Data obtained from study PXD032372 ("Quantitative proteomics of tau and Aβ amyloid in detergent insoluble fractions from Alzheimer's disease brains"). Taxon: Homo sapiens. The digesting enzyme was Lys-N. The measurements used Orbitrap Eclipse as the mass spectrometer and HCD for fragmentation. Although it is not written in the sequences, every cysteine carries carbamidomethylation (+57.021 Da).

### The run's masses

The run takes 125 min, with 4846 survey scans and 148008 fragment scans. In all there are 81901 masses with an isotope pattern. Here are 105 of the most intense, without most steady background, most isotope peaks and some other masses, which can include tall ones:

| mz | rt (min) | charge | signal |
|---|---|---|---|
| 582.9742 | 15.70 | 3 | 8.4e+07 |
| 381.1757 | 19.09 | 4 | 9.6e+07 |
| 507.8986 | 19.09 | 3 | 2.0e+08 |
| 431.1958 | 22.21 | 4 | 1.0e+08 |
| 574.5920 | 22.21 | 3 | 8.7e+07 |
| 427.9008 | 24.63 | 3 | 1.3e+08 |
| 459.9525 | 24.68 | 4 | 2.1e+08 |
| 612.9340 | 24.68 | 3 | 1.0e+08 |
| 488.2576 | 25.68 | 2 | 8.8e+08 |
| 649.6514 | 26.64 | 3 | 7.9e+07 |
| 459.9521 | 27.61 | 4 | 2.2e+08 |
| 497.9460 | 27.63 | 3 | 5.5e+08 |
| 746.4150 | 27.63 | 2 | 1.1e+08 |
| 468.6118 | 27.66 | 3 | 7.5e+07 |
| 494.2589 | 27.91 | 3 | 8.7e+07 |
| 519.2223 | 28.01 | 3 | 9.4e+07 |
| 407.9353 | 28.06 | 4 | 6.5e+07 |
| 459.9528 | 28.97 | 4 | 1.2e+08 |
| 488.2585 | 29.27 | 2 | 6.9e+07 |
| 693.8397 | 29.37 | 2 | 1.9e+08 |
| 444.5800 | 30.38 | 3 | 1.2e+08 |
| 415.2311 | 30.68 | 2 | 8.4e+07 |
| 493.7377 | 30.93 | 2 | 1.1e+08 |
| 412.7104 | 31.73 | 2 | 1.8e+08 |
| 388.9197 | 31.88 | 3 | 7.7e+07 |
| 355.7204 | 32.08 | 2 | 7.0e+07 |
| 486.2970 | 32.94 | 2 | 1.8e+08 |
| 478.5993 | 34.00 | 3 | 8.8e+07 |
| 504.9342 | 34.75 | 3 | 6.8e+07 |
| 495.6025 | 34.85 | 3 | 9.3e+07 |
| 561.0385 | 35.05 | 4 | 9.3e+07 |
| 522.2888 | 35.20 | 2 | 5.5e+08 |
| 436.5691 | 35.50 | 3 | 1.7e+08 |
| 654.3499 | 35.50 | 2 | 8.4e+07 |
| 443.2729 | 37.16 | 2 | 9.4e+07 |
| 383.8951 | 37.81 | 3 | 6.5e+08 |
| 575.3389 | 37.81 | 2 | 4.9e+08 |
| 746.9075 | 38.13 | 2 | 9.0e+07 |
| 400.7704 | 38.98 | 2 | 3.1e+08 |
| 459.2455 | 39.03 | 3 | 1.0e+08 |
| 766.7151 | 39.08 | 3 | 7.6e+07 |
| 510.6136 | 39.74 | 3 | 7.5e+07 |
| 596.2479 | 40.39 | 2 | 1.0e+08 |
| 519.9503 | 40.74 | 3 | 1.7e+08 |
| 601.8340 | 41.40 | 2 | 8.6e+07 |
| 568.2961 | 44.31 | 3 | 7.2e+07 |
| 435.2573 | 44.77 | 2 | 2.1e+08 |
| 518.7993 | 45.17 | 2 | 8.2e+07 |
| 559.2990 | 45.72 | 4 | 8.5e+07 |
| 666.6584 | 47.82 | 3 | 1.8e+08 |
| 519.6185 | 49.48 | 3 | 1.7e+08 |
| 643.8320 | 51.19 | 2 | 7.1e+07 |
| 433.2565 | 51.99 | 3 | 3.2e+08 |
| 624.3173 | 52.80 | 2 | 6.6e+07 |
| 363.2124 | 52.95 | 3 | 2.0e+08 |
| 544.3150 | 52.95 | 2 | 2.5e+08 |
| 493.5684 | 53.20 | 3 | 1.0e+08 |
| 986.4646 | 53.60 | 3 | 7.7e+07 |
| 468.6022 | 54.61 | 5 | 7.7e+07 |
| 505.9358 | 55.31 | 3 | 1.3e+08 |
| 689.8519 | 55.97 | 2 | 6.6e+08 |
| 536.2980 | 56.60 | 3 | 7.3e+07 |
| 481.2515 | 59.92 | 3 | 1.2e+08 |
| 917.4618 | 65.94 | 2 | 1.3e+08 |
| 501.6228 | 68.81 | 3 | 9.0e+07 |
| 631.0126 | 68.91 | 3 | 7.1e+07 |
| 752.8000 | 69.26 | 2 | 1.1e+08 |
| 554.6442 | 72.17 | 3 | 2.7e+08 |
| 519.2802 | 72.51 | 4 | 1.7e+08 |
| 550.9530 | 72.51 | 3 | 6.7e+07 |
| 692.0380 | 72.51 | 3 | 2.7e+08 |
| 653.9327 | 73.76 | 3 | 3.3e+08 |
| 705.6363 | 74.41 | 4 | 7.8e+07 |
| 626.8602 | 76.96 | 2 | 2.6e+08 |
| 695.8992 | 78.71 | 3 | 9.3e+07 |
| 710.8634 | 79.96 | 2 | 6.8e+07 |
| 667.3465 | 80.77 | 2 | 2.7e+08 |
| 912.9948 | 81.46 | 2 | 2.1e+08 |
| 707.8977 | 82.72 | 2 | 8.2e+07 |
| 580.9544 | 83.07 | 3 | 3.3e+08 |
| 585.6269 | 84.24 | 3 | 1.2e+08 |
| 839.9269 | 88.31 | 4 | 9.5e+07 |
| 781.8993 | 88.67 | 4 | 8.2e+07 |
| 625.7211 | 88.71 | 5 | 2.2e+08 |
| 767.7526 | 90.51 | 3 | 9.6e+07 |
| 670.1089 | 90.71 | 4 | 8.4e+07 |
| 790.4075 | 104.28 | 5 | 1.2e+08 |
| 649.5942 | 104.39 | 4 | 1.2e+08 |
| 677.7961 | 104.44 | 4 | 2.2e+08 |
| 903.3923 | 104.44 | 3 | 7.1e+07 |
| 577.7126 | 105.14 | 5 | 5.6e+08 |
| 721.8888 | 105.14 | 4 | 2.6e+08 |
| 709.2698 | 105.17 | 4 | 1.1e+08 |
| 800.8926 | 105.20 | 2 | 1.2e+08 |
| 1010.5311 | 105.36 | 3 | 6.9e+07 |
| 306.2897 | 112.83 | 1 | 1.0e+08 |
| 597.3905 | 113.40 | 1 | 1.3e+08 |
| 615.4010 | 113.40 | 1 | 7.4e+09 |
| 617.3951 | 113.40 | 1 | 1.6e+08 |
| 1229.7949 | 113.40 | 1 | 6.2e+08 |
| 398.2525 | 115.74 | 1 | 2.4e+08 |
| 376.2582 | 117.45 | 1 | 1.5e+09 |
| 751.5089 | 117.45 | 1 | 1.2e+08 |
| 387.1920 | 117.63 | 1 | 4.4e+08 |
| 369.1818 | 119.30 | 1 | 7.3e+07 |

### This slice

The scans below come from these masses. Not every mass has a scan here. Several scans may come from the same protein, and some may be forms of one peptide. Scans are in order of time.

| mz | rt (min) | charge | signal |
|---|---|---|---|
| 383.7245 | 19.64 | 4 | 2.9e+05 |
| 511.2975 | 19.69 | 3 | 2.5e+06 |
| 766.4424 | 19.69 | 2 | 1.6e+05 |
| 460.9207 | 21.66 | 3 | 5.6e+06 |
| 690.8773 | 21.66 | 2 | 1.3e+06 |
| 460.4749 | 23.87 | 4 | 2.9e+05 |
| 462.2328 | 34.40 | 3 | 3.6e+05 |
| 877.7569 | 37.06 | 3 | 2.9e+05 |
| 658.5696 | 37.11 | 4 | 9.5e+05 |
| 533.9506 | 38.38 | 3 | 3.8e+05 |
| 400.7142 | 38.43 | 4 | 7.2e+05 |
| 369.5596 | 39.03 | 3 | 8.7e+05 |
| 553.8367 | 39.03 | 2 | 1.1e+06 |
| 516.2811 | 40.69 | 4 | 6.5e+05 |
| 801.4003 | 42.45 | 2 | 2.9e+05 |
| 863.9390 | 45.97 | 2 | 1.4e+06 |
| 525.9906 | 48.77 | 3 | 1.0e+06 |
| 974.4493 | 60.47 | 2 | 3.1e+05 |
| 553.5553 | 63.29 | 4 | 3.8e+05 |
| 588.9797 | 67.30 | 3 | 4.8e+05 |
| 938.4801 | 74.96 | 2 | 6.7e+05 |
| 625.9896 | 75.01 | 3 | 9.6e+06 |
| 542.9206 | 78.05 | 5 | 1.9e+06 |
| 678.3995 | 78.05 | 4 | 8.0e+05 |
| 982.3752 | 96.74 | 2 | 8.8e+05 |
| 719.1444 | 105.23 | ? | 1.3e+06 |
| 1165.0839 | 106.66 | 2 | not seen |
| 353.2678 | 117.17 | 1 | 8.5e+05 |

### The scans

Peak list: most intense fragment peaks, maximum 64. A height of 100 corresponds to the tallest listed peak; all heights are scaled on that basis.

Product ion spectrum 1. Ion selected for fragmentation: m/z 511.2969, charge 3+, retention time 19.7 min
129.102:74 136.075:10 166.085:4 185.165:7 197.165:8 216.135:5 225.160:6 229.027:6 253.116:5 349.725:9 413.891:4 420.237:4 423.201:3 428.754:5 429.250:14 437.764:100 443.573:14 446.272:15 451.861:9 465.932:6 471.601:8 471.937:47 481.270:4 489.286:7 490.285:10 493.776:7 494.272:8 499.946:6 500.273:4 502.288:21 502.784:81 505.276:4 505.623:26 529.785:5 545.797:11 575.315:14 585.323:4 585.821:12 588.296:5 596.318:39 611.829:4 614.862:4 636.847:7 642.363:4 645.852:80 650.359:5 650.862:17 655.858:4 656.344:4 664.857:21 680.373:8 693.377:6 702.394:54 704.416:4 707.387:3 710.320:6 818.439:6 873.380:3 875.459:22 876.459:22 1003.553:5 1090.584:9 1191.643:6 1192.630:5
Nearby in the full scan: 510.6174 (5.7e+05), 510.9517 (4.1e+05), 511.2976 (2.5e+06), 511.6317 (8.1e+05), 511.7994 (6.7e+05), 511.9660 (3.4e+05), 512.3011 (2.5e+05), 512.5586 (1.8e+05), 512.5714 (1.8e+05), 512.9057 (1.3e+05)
Fragment ions:
225.16: b2-NH3
429.25: y4-NH3
446.27: y4
505.62: precursor-NH3^3
545.80: y10^2
575.32: y5
596.32: y11^2
636.85: y12-H2O^2
645.85: y12^2
702.39: y13^2
818.44: y7
875.46: y8
876.46: y8 isotope
1003.55: y9
1090.58: y10
1191.64: y11
First choice: KLVTSKGDKELRTG - 99%
Protein: Fibrinogen alpha chain (FGA, P02671)

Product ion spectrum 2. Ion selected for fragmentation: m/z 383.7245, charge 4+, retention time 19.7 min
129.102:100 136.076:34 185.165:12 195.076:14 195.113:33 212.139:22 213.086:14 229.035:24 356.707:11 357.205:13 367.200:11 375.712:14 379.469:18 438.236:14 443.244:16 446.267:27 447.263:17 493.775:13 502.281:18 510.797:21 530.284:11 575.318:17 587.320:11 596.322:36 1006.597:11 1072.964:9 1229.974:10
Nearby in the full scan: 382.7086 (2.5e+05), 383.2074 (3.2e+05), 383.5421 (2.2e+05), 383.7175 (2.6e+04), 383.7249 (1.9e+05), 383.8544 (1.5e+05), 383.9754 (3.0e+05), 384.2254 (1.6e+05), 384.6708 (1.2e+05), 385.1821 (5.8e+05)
The same neutral mass as scan 1, at another charge and at about the same time. Shared peaks include scan 1's y4, y5 and y11^2.
Fragment ions:
379.47: precursor-NH3^4
438.24: y8^2
446.27: y4
493.78: y9-NH3^2
502.28: y9^2
575.32: y5
587.32: y11-H2O^2
596.32: y11^2
First choice: KLVTSKGDKELRTG - 90%
Protein: Fibrinogen alpha chain (FGA, P02671)

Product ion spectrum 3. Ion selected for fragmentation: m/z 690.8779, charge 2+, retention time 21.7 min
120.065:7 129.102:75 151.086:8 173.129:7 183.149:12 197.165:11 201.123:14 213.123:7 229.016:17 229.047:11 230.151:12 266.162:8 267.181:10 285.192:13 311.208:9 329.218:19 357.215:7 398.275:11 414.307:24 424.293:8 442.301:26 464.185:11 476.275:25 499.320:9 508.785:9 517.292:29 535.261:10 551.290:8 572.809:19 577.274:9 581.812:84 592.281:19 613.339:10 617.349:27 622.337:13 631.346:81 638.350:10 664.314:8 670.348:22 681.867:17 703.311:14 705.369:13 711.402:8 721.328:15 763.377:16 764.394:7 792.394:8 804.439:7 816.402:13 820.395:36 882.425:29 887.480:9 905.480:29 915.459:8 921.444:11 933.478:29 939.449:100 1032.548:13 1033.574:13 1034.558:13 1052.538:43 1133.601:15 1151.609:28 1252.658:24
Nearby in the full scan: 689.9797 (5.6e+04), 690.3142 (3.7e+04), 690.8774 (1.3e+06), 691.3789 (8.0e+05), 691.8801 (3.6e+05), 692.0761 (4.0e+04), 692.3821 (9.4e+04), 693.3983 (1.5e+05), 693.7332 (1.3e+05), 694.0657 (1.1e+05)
Fragment ions:
120.07: y1
201.12: y2-H2O
213.12: b2-NH3
230.15: b2
266.16: internal HK
311.21: b3-H2O
329.22: b3
357.22: internal KEV
414.31: a4
424.29: b4-H2O
442.30: b4
476.28: y4
499.32: b5
508.79: b10-NH3^2
517.29: b10^2
535.26: internal PDGHK
572.81: b11-H2O^2
581.81: b11^2
622.34: b12-H2O^2
631.35: b12^2
670.35: y6
681.87: precursor-H2O^2
711.40: b7
882.43: y8
887.48: b9-H2O
905.48: b9
921.44: y9-H2O
939.45: y9
1033.57: b10
1052.54: y10
1133.60: y11-H2O
1151.61: y11
1252.66: y12
First choice: KTVIGPDGHKEVT - 99%
Protein: Fibrinogen alpha chain (FGA, P02671)

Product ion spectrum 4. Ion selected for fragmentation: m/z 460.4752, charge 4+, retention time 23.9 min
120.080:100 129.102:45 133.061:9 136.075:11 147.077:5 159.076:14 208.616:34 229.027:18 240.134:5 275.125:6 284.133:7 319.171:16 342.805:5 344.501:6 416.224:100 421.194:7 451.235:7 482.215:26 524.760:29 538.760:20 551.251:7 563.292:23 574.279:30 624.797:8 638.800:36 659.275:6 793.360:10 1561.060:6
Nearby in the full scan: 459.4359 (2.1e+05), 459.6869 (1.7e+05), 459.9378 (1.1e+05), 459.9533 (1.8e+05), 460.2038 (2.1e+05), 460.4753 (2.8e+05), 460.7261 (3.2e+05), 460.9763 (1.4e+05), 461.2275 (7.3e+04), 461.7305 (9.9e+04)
Fragment ions:
120.08: F immonium
208.62: y4^2
240.13: b2-H2O
275.13: internal HH
319.17: y3
416.22: y4
482.22: b9^2
538.76: b10^2
563.29: y5
574.28: b11^2
638.80: b12^2
793.36: b7
First choice: KESSSHHP(+15.99)GIAEFPSRG - 35%; alternatively anything else - 65%
Protein: Fibrinogen alpha chain (FGA, P02671), if the peptide is right

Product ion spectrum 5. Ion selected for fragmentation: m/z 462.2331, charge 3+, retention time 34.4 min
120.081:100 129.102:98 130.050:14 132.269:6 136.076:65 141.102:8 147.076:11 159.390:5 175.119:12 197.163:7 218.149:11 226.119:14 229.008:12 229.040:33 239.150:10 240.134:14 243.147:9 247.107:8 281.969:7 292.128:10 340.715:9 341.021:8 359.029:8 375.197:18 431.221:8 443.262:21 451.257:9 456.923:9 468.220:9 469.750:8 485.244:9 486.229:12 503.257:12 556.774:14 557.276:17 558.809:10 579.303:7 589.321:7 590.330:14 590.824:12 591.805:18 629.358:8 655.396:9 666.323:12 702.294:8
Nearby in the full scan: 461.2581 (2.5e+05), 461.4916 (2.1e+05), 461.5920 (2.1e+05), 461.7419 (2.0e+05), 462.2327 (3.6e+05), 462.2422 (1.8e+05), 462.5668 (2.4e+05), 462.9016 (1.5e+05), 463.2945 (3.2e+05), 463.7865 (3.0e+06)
Fragment ions:
120.08: F immonium
136.08: Y immonium
226.12: b2-NH3
243.15: b2
247.11: y2
375.20: y3
443.26: b4
485.24: y4-H2O
486.23: y4-NH3
503.26: y4
590.33: b5
666.32: y5
First choice: KNSLFEYQKNN - 99%
Protein: Fibrinogen alpha chain (FGA, P02671)

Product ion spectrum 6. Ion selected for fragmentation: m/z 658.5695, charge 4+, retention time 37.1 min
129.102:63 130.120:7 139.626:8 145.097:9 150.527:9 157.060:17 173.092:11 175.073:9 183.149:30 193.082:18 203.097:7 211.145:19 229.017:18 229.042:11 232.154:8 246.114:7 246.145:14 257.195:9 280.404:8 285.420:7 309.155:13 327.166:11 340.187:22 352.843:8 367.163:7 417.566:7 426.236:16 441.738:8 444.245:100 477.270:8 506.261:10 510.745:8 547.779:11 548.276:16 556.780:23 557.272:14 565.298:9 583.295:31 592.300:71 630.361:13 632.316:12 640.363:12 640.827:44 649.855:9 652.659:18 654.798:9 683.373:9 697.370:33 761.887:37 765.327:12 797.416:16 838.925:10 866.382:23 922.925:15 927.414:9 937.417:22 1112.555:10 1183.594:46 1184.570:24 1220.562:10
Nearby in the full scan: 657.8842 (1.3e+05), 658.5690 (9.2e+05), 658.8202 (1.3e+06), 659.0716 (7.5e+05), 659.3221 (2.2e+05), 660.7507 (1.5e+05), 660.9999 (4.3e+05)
Fragment ions:
129.10: b2^2
145.10: internal TA-CO
173.09: internal TA
175.07: y2-H2O
183.15: internal PI-CO
193.08: y2
211.15: internal PI
257.20: b2
340.19: internal PIE
426.24: internal KPAE
441.74: b8^2
506.26: b9^2
547.78: b10-H2O^2
548.28: b10-NH3^2
556.78: b10^2
583.30: b11-H2O^2
592.30: b11^2
632.32: b12-NH3^2
640.83: b12^2
697.37: b13^2
761.89: b14^2
765.33: y7
797.42: b15^2
838.93: b16-H2O^2
866.38: y8
937.42: y9
1112.56: b10
1183.59: b11
First choice: KKPAEQAEETAPIEATATKEEEGSS - 99%
Protein: Mitochondrial intermembrane space import and assembly protein 40 (CHCHD4, Q8N4Q1)

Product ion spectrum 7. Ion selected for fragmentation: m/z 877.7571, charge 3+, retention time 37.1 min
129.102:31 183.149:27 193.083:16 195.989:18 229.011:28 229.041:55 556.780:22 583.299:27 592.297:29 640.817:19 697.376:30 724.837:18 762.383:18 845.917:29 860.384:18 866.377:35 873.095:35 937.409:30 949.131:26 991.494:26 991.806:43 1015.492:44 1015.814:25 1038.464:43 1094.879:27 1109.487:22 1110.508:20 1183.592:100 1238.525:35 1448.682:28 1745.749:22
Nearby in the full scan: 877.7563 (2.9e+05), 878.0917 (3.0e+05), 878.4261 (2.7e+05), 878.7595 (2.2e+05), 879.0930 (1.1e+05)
Same neutral mass as scan 6, in a different charge state and at about the same time. Shared peaks include that scan's b10^2, b11, b11^2, b12^2, b13^2, y2, y8 and y9.
Fragment ions:
129.10: b2^2
193.08: y2
556.78: b10^2
583.30: b11-H2O^2
592.30: b11^2
640.82: b12^2
697.38: b13^2
724.84: y14^2
866.38: y8
937.41: y9
1038.46: y10
1109.49: y11
1183.59: b11
1238.53: y12
1448.68: y14
First choice: KKPAEQAEETAPIEATATKEEEGSS - 90%
Protein: Mitochondrial intermembrane space import and assembly protein 40 (CHCHD4, Q8N4Q1)

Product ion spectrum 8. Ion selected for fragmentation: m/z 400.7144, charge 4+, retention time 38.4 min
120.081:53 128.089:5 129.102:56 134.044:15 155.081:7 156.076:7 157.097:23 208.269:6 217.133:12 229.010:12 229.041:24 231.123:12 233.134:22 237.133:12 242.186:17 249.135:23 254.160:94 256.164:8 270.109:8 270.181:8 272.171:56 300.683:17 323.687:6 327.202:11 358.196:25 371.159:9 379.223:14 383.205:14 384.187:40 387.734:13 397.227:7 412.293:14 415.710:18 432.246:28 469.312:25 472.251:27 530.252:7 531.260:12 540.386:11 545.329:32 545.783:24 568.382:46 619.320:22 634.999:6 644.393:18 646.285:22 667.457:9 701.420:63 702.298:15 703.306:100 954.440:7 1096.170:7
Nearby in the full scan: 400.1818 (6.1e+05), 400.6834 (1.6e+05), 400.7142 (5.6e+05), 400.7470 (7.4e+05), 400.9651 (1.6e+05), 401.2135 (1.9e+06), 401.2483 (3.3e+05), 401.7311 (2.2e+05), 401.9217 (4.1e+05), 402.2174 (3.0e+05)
Fragment ions:
120.08: F immonium
249.14: b2-NH3
300.68: y5^2
358.20: y6^2
415.71: y7^2
472.25: y8^2
545.78: y9^2
619.32: y10^2
First choice: KHPFFLDDRRTPA - 99%
Protein: Acid ceramidase (ASAH1, Q13510)

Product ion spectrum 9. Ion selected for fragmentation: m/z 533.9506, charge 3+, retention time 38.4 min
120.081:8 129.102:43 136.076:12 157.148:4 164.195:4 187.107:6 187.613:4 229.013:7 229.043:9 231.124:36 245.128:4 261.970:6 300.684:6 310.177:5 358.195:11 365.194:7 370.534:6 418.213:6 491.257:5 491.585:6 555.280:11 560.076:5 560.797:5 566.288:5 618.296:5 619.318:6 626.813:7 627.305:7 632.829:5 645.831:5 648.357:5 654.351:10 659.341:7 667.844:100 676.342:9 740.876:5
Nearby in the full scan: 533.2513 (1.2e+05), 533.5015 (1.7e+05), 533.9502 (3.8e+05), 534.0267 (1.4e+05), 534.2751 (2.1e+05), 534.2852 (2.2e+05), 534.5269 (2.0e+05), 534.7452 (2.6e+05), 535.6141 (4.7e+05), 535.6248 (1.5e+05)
Same neutral mass as scan 8, in a different charge state and at about the same time. Recurring here: that scan's y5^2, y6^2 and y10^2.
Fragment ions:
120.08: F immonium
187.11: y2
300.68: y5^2
358.20: y6^2
619.32: y10^2
667.84: y11^2
First choice: KHPFFLDDRRTPA - 90%
Protein: Acid ceramidase (ASAH1, Q13510)

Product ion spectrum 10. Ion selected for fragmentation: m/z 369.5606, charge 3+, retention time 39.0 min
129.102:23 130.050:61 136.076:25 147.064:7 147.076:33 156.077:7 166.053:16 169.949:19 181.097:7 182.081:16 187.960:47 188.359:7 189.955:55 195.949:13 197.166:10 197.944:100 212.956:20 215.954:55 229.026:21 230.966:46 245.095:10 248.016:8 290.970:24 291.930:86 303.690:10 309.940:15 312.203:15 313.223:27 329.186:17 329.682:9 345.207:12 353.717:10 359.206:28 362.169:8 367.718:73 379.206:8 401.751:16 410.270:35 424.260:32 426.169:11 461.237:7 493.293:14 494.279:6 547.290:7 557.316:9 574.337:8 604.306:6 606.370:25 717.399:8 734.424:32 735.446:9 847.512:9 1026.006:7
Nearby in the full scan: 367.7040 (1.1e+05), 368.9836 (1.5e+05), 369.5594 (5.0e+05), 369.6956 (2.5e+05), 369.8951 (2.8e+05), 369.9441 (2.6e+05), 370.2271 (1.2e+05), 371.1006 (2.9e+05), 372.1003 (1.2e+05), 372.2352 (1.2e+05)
Fragment ions:
130.05: y1-NH3
147.08: y1
303.69: b5^2
359.21: b6-NH3^2
367.72: b6^2
379.21: internal QHI
424.26: b7^2
493.29: b4
606.37: b5
717.40: b6-NH3
734.42: b6
847.51: b7
First choice: KVQHIQLLQ - 99%
Protein: Fibrinogen alpha chain (FGA, P02671)

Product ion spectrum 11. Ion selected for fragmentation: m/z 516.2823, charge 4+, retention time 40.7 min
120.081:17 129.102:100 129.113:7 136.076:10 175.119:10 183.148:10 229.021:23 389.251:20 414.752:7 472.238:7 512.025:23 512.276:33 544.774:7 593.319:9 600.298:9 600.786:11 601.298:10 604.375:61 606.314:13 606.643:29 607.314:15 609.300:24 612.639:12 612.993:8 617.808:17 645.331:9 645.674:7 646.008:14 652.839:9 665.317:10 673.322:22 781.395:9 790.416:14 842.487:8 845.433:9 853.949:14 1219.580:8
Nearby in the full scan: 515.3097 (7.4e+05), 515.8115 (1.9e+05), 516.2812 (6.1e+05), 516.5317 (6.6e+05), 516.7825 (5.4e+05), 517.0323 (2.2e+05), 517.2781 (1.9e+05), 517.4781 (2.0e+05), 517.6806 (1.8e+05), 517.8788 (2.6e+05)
Fragment ions:
120.08: F immonium
129.11: R immonium
175.12: y1
389.25: y3
414.75: y7-NH3^2
512.03: precursor-NH3^4
512.28: precursor-NH3^4 isotope
544.77: b9^2
600.30: b10-H2O^2
600.79: b10-NH3^2
604.38: y5
609.30: b10^2
645.33: y16^3
673.32: b11^2
781.40: y13-NH3^2
845.43: y14-NH3^2
853.95: y14^2
First choice: KVQQGERDFEQISKTIR - 99%
Protein: Sorting nexin-2 (SNX2, O60749)

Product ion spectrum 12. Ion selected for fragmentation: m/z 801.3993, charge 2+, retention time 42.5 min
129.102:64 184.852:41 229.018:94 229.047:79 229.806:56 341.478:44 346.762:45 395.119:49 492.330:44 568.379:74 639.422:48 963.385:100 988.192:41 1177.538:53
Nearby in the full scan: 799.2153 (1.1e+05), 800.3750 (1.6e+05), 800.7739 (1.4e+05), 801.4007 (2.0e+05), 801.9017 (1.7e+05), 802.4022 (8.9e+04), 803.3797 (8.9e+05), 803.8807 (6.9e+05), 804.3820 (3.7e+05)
Fragment ions:
395.12: y3
568.38: b5
639.42: b6
963.39: y10
First choice: KQVLVAPGNAGTACSE - 60%; alternatively anything else - 40%
Protein: Trifunctional purine biosynthetic protein adenosine-3 (GART, P22102), if the peptide is right

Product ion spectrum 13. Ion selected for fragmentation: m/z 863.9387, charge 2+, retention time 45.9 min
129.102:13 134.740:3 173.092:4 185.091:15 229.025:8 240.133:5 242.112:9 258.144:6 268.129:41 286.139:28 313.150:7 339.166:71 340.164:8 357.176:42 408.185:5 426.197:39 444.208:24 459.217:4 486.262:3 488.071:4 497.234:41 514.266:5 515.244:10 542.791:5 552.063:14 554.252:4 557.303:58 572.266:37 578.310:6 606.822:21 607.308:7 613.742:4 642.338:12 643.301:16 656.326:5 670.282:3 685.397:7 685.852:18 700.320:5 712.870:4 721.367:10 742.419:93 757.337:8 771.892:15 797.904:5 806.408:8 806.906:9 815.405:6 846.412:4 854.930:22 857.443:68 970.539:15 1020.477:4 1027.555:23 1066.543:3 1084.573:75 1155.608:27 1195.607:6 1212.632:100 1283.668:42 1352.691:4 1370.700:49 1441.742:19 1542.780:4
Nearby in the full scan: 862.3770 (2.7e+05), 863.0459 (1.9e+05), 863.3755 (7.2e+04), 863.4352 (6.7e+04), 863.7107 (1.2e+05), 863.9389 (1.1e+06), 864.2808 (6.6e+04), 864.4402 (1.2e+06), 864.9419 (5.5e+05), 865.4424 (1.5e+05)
Fragment ions:
173.09: internal AT
185.09: b2
258.14: a3
268.13: b3-H2O
286.14: b3
339.17: b4-H2O
357.18: b4
426.20: b5-H2O
444.21: b5
497.23: b6-H2O
515.24: b6
542.79: y11^2
554.25: b7-H2O
557.30: y5
572.27: b7
578.31: y12^2
606.82: y13^2
642.34: y14^2
643.30: b8
685.40: y6
685.85: y15^2
700.32: b9
721.37: y16^2
742.42: y7
757.34: b10
771.89: y17^2
806.41: b18^2
806.91: b18^2 isotope
854.93: precursor-H2O^2
857.44: y8
970.54: y9
1027.56: y10
1084.57: y11
1155.61: y12
1195.61: y13-NH3
1212.63: y13
1283.67: y14
1352.69: y15-H2O
1370.70: y15
1441.74: y16
1542.78: y17
First choice: (+42.01)-AATASAGAGGIDGKPRTSP - 99%
Protein: Mitochondrial 2-oxoglutarate/malate carrier protein (SLC25A11, Q02978)

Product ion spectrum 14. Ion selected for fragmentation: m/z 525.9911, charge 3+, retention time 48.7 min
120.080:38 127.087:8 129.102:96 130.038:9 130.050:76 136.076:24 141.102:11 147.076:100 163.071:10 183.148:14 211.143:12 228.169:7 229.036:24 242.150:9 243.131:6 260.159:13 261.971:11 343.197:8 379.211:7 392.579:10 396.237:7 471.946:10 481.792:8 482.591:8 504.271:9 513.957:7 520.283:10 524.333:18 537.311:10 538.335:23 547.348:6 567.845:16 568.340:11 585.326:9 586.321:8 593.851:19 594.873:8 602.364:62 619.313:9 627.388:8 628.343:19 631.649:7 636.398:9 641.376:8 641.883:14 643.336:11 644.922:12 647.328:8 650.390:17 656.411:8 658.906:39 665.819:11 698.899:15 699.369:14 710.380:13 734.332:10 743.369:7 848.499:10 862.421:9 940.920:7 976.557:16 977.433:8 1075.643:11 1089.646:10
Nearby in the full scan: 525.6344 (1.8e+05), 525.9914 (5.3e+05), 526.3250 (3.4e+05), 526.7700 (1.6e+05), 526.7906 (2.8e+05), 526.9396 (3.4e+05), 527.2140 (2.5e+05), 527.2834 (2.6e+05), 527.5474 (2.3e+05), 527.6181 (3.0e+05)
Compared with scan 10, the neutral mass is about 469.29 Da heavier. Recurring here: scan 10's y1. Moved by the same mass, divided by the ion's charge: that scan's b5^2 to 538.34 (b9^2 here), b6^2 to 602.36 (b10^2 here), b7^2 to 658.91 (b11^2 here).
Fragment ions:
130.05: y1-NH3
147.08: y1
211.14: b2-NH3
228.17: b2
242.15: y2-H2O
243.13: y2-NH3
260.16: y2
379.21: internal QHI
481.79: b8^2
538.34: b9^2
593.85: b10-NH3^2
602.36: b10^2
650.39: b11-NH3^2
658.91: b11^2
1089.65: y9-NH3
First choice: KVIEKVQHIQLLQ - 99%
Protein: Fibrinogen alpha chain (FGA, P02671)

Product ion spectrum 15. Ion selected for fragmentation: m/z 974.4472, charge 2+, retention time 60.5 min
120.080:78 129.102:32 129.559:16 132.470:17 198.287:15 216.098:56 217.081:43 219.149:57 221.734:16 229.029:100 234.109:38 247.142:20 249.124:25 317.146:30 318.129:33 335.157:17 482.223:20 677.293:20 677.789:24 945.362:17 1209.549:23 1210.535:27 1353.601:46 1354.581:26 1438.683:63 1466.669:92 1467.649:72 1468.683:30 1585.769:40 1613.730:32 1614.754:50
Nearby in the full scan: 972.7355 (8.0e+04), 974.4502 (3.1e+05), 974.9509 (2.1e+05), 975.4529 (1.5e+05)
Fragment ions:
120.08: F immonium
216.10: y2-H2O
217.08: y2-NH3
219.15: a2
234.11: y2
247.14: b2
249.12: internal FT
317.15: y3-H2O
318.13: y3-NH3
335.16: y3
482.22: y4
677.29: b13^2
677.79: b13^2 isotope
1209.55: b11
1353.60: b13
1438.68: a14
1466.67: b14
1467.65: y14-H2O
1468.68: y14-NH3
1613.73: b15
1614.75: y15
First choice: FVSETESRGSESGIFTNT - 90%
Protein: Fibrinogen alpha chain (FGA, P02671)

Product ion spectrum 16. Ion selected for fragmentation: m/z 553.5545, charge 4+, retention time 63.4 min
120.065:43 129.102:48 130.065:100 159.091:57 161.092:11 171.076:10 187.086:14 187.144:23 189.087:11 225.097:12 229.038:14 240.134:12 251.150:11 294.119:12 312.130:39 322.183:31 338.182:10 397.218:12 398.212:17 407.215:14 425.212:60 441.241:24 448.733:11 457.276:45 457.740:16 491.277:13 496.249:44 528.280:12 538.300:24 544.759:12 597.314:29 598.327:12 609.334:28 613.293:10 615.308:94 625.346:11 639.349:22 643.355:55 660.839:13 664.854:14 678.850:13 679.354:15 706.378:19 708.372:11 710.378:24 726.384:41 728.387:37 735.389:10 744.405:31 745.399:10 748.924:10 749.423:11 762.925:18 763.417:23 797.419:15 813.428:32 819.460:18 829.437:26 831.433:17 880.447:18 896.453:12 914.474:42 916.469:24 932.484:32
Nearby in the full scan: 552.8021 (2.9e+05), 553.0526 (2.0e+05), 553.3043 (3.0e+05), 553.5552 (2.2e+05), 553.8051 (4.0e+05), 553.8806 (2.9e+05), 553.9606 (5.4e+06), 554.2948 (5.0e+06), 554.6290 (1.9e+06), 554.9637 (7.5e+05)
Fragment ions:
338.18: y5-NH3^2
441.24: b4
528.28: b5
609.33: b6-H2O
749.42: y12^2
829.44: y6
880.45: b16-NH3^2
First choice: KTNPSVSSLLQRAHEQRFL - 60%; alternatively SHISALTQHHRIHTGKKPY - 10%; alternatively anything else - 30%
Protein: Gem-associated protein 4 (GEMIN4, P57678), if the peptide is right
Probable co-eluting peptide: KQSIWTSTISSHLAT (3+, m/z 553.96): y1 120.07, b4 457.28, y6 615.31, b5 643.36, b6 744.41, b7 831.43, y9 916.47, b8 932.48

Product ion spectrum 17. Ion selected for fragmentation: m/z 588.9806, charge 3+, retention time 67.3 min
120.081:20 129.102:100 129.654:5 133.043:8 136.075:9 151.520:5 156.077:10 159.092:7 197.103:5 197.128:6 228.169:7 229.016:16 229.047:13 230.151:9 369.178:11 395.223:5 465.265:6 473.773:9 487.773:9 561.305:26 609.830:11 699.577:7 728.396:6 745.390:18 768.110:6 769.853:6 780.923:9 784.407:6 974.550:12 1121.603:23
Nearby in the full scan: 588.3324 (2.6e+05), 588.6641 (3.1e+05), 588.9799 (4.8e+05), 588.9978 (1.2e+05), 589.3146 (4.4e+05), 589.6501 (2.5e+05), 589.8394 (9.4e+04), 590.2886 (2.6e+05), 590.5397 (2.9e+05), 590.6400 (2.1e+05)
Fragment ions:
120.08: F immonium
228.17: b2
369.18: internal PVGD
487.77: b9^2
561.31: b10^2
609.83: b11^2
745.39: b14^2
780.92: b15^2
974.55: b9
1121.60: b10
First choice: KVVARGSFEFPVGDAVS - 90%
Protein: Complement C4-A (C4A, P0C0L4) (or a close relative)

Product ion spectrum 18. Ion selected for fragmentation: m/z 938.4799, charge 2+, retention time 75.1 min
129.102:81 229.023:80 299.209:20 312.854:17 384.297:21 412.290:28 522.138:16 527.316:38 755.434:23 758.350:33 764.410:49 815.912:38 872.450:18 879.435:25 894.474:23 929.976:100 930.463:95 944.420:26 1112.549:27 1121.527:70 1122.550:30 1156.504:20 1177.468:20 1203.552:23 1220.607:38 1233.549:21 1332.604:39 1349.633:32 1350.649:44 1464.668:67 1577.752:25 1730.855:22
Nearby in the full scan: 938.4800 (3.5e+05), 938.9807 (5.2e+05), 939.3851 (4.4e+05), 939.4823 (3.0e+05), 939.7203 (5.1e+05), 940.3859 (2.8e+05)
Fragment ions:
299.21: b3
384.30: a4
412.29: b4
527.32: b5
755.43: b7
764.41: y6
815.91: b14^2
872.45: b15^2
879.44: y7
929.98: precursor-NH3^2
1112.55: b10
1121.53: y9
1203.55: y10-NH3
1220.61: y10
1332.60: y11-NH3
1349.63: y11
1464.67: y12
1577.75: y13
1730.86: y15-NH3
First choice: KGLIDEVNQDFTNRIN - 99%
Protein: Fibrinogen alpha chain (FGA, P02671)

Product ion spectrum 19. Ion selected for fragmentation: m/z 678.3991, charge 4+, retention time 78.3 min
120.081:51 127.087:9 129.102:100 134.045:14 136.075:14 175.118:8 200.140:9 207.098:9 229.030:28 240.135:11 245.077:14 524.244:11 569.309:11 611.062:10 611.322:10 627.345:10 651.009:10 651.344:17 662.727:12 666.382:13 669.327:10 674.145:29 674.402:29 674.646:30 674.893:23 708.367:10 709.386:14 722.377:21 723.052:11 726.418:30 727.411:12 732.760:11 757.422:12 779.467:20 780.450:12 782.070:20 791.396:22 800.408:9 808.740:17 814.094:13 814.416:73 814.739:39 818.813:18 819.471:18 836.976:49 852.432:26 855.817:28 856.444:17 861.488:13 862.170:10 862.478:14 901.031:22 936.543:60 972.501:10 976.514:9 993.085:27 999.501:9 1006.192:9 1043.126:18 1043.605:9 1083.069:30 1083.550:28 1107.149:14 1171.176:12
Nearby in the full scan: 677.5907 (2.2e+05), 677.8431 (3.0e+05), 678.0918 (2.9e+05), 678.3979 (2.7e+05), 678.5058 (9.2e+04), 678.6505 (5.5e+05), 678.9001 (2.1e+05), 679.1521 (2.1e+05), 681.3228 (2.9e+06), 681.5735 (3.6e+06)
Fragment ions:
120.08: b2-H2O^2
240.14: b2-NH3
627.35: b5
666.38: y11^2
674.15: precursor-NH3^4
674.40: precursor-NH3^4 isotope
709.39: b6-NH3
726.42: b6
779.47: y13^2
818.81: y21^3
836.98: y14^2
861.49: y22^3
901.03: y15^2
936.54: y16^2
993.09: y17^2
1171.18: y20^2
First choice: KQLEQVIAKDLLPSRDRQHLPLI - 90%
Protein: Fibrinogen alpha chain (FGA, P02671)

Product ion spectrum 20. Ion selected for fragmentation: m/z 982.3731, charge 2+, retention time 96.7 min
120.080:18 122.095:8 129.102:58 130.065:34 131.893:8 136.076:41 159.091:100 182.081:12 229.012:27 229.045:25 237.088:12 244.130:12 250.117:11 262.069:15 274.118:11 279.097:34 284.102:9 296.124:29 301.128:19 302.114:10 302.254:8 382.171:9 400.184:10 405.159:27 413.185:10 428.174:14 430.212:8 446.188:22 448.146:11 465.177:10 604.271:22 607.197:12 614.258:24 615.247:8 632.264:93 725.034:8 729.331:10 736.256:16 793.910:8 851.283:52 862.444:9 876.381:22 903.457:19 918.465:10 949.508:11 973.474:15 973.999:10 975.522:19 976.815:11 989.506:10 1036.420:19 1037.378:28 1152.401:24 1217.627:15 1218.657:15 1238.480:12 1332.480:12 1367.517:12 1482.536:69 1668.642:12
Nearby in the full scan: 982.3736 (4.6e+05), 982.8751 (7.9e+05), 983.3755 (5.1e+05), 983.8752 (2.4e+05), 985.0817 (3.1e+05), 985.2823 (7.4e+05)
Fragment ions:
120.08: F immonium
136.08: Y immonium
159.09: W immonium
182.08: y1
244.13: b2
274.12: internal DW-CO
279.10: y2-NH3
296.12: y2
301.13: internal WN
302.11: internal DW
405.16: internal PFC
428.17: b4-H2O
446.19: b4
465.18: y3-NH3
604.27: a5
614.26: b5-H2O
615.25: b5-NH3
632.26: b5
729.33: b6
736.26: internal PFCSDE
876.38: b7
1036.42: b8
1238.48: b10
1332.48: y10
1367.52: b11
1482.54: b12
1668.64: b13
First choice: KDSDWPFCSDEDWNY - 99%
Protein: Fibrinogen alpha chain (FGA, P02671)

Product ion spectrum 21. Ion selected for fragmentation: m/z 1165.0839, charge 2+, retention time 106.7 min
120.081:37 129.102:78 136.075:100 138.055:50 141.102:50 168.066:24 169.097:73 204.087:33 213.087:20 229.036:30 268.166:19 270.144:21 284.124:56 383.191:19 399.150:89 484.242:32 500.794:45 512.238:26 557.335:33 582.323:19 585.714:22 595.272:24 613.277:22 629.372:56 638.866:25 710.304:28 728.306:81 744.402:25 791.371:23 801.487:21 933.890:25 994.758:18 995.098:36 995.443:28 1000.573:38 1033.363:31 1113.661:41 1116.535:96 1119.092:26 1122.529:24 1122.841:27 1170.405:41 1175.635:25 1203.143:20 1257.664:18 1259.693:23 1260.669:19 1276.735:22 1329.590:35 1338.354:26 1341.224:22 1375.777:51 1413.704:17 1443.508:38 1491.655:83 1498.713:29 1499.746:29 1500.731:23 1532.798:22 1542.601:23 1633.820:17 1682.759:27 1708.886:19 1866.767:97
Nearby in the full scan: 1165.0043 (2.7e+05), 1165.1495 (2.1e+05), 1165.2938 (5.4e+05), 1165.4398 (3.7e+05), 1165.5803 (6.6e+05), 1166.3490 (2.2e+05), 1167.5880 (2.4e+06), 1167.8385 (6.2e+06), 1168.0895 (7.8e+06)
Fragment ions: no ion series assigned
First choice: not identified

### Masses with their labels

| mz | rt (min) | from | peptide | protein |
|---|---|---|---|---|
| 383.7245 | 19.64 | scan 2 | KLVTSKGDKELRTG | FGA |
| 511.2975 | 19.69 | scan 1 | KLVTSKGDKELRTG | FGA |
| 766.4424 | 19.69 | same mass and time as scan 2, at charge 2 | KLVTSKGDKELRTG | FGA |
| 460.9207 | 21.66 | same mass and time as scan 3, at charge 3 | KTVIGPDGHKEVT | FGA |
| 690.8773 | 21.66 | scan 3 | KTVIGPDGHKEVT | FGA |
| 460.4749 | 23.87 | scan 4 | KESSSHHP(+15.99)GIAEFPSRG (only a guess) | FGA, if the peptide is right |
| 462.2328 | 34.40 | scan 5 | KNSLFEYQKNN | FGA |
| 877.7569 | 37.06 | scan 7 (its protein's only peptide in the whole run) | KKPAEQAEETAPIEATATKEEEGSS | CHCHD4 (rests on one peptide) |
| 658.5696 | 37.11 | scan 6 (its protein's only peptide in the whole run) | KKPAEQAEETAPIEATATKEEEGSS | CHCHD4 (rests on one peptide) |
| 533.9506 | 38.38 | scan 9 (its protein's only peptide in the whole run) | KHPFFLDDRRTPA | ASAH1 (rests on one peptide) |
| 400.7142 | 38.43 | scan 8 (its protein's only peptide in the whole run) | KHPFFLDDRRTPA | ASAH1 (rests on one peptide) |
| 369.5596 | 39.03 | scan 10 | KVQHIQLLQ | FGA |
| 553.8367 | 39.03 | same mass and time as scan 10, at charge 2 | KVQHIQLLQ | FGA |
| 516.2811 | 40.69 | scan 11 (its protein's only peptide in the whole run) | KVQQGERDFEQISKTIR | SNX2 (rests on one peptide) |
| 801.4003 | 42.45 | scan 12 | KQVLVAPGNAGTACSE (uncertain) | GART, if the peptide is right |
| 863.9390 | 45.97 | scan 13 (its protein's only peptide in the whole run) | (+42.01)-AATASAGAGGIDGKPRTSP | SLC25A11 (rests on one peptide) |
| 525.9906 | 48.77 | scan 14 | KVIEKVQHIQLLQ | FGA |
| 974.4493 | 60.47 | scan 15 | FVSETESRGSESGIFTNT | FGA |
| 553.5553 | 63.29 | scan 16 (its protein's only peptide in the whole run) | KTNPSVSSLLQRAHEQRFL (uncertain) | GEMIN4, if the peptide is right (rests on one peptide) |
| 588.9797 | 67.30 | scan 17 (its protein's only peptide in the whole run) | KVVARGSFEFPVGDAVS | C4A (or a close relative) (rests on one peptide) |
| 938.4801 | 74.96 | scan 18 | KGLIDEVNQDFTNRIN | FGA |
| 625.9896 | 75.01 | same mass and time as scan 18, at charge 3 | KGLIDEVNQDFTNRIN | FGA |
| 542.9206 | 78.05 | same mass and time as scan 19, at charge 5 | KQLEQVIAKDLLPSRDRQHLPLI | FGA |
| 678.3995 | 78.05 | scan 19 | KQLEQVIAKDLLPSRDRQHLPLI | FGA |
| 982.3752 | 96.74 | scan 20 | KDSDWPFCSDEDWNY | FGA |
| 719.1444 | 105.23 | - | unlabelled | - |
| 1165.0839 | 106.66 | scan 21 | unlabelled | - |
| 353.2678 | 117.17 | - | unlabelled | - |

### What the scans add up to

- Scans 1, 2, 3, 5, 10, 14, 15, 18, 19 and 20: 9 peptides of Fibrinogen alpha chain (FGA, P02671). These scans cover residues 48-62, 71-86, 89-99, 144-156, 202-224, 432-445, 467-479 and 540-557 of its 866 residues. Scan 4 may belong here too.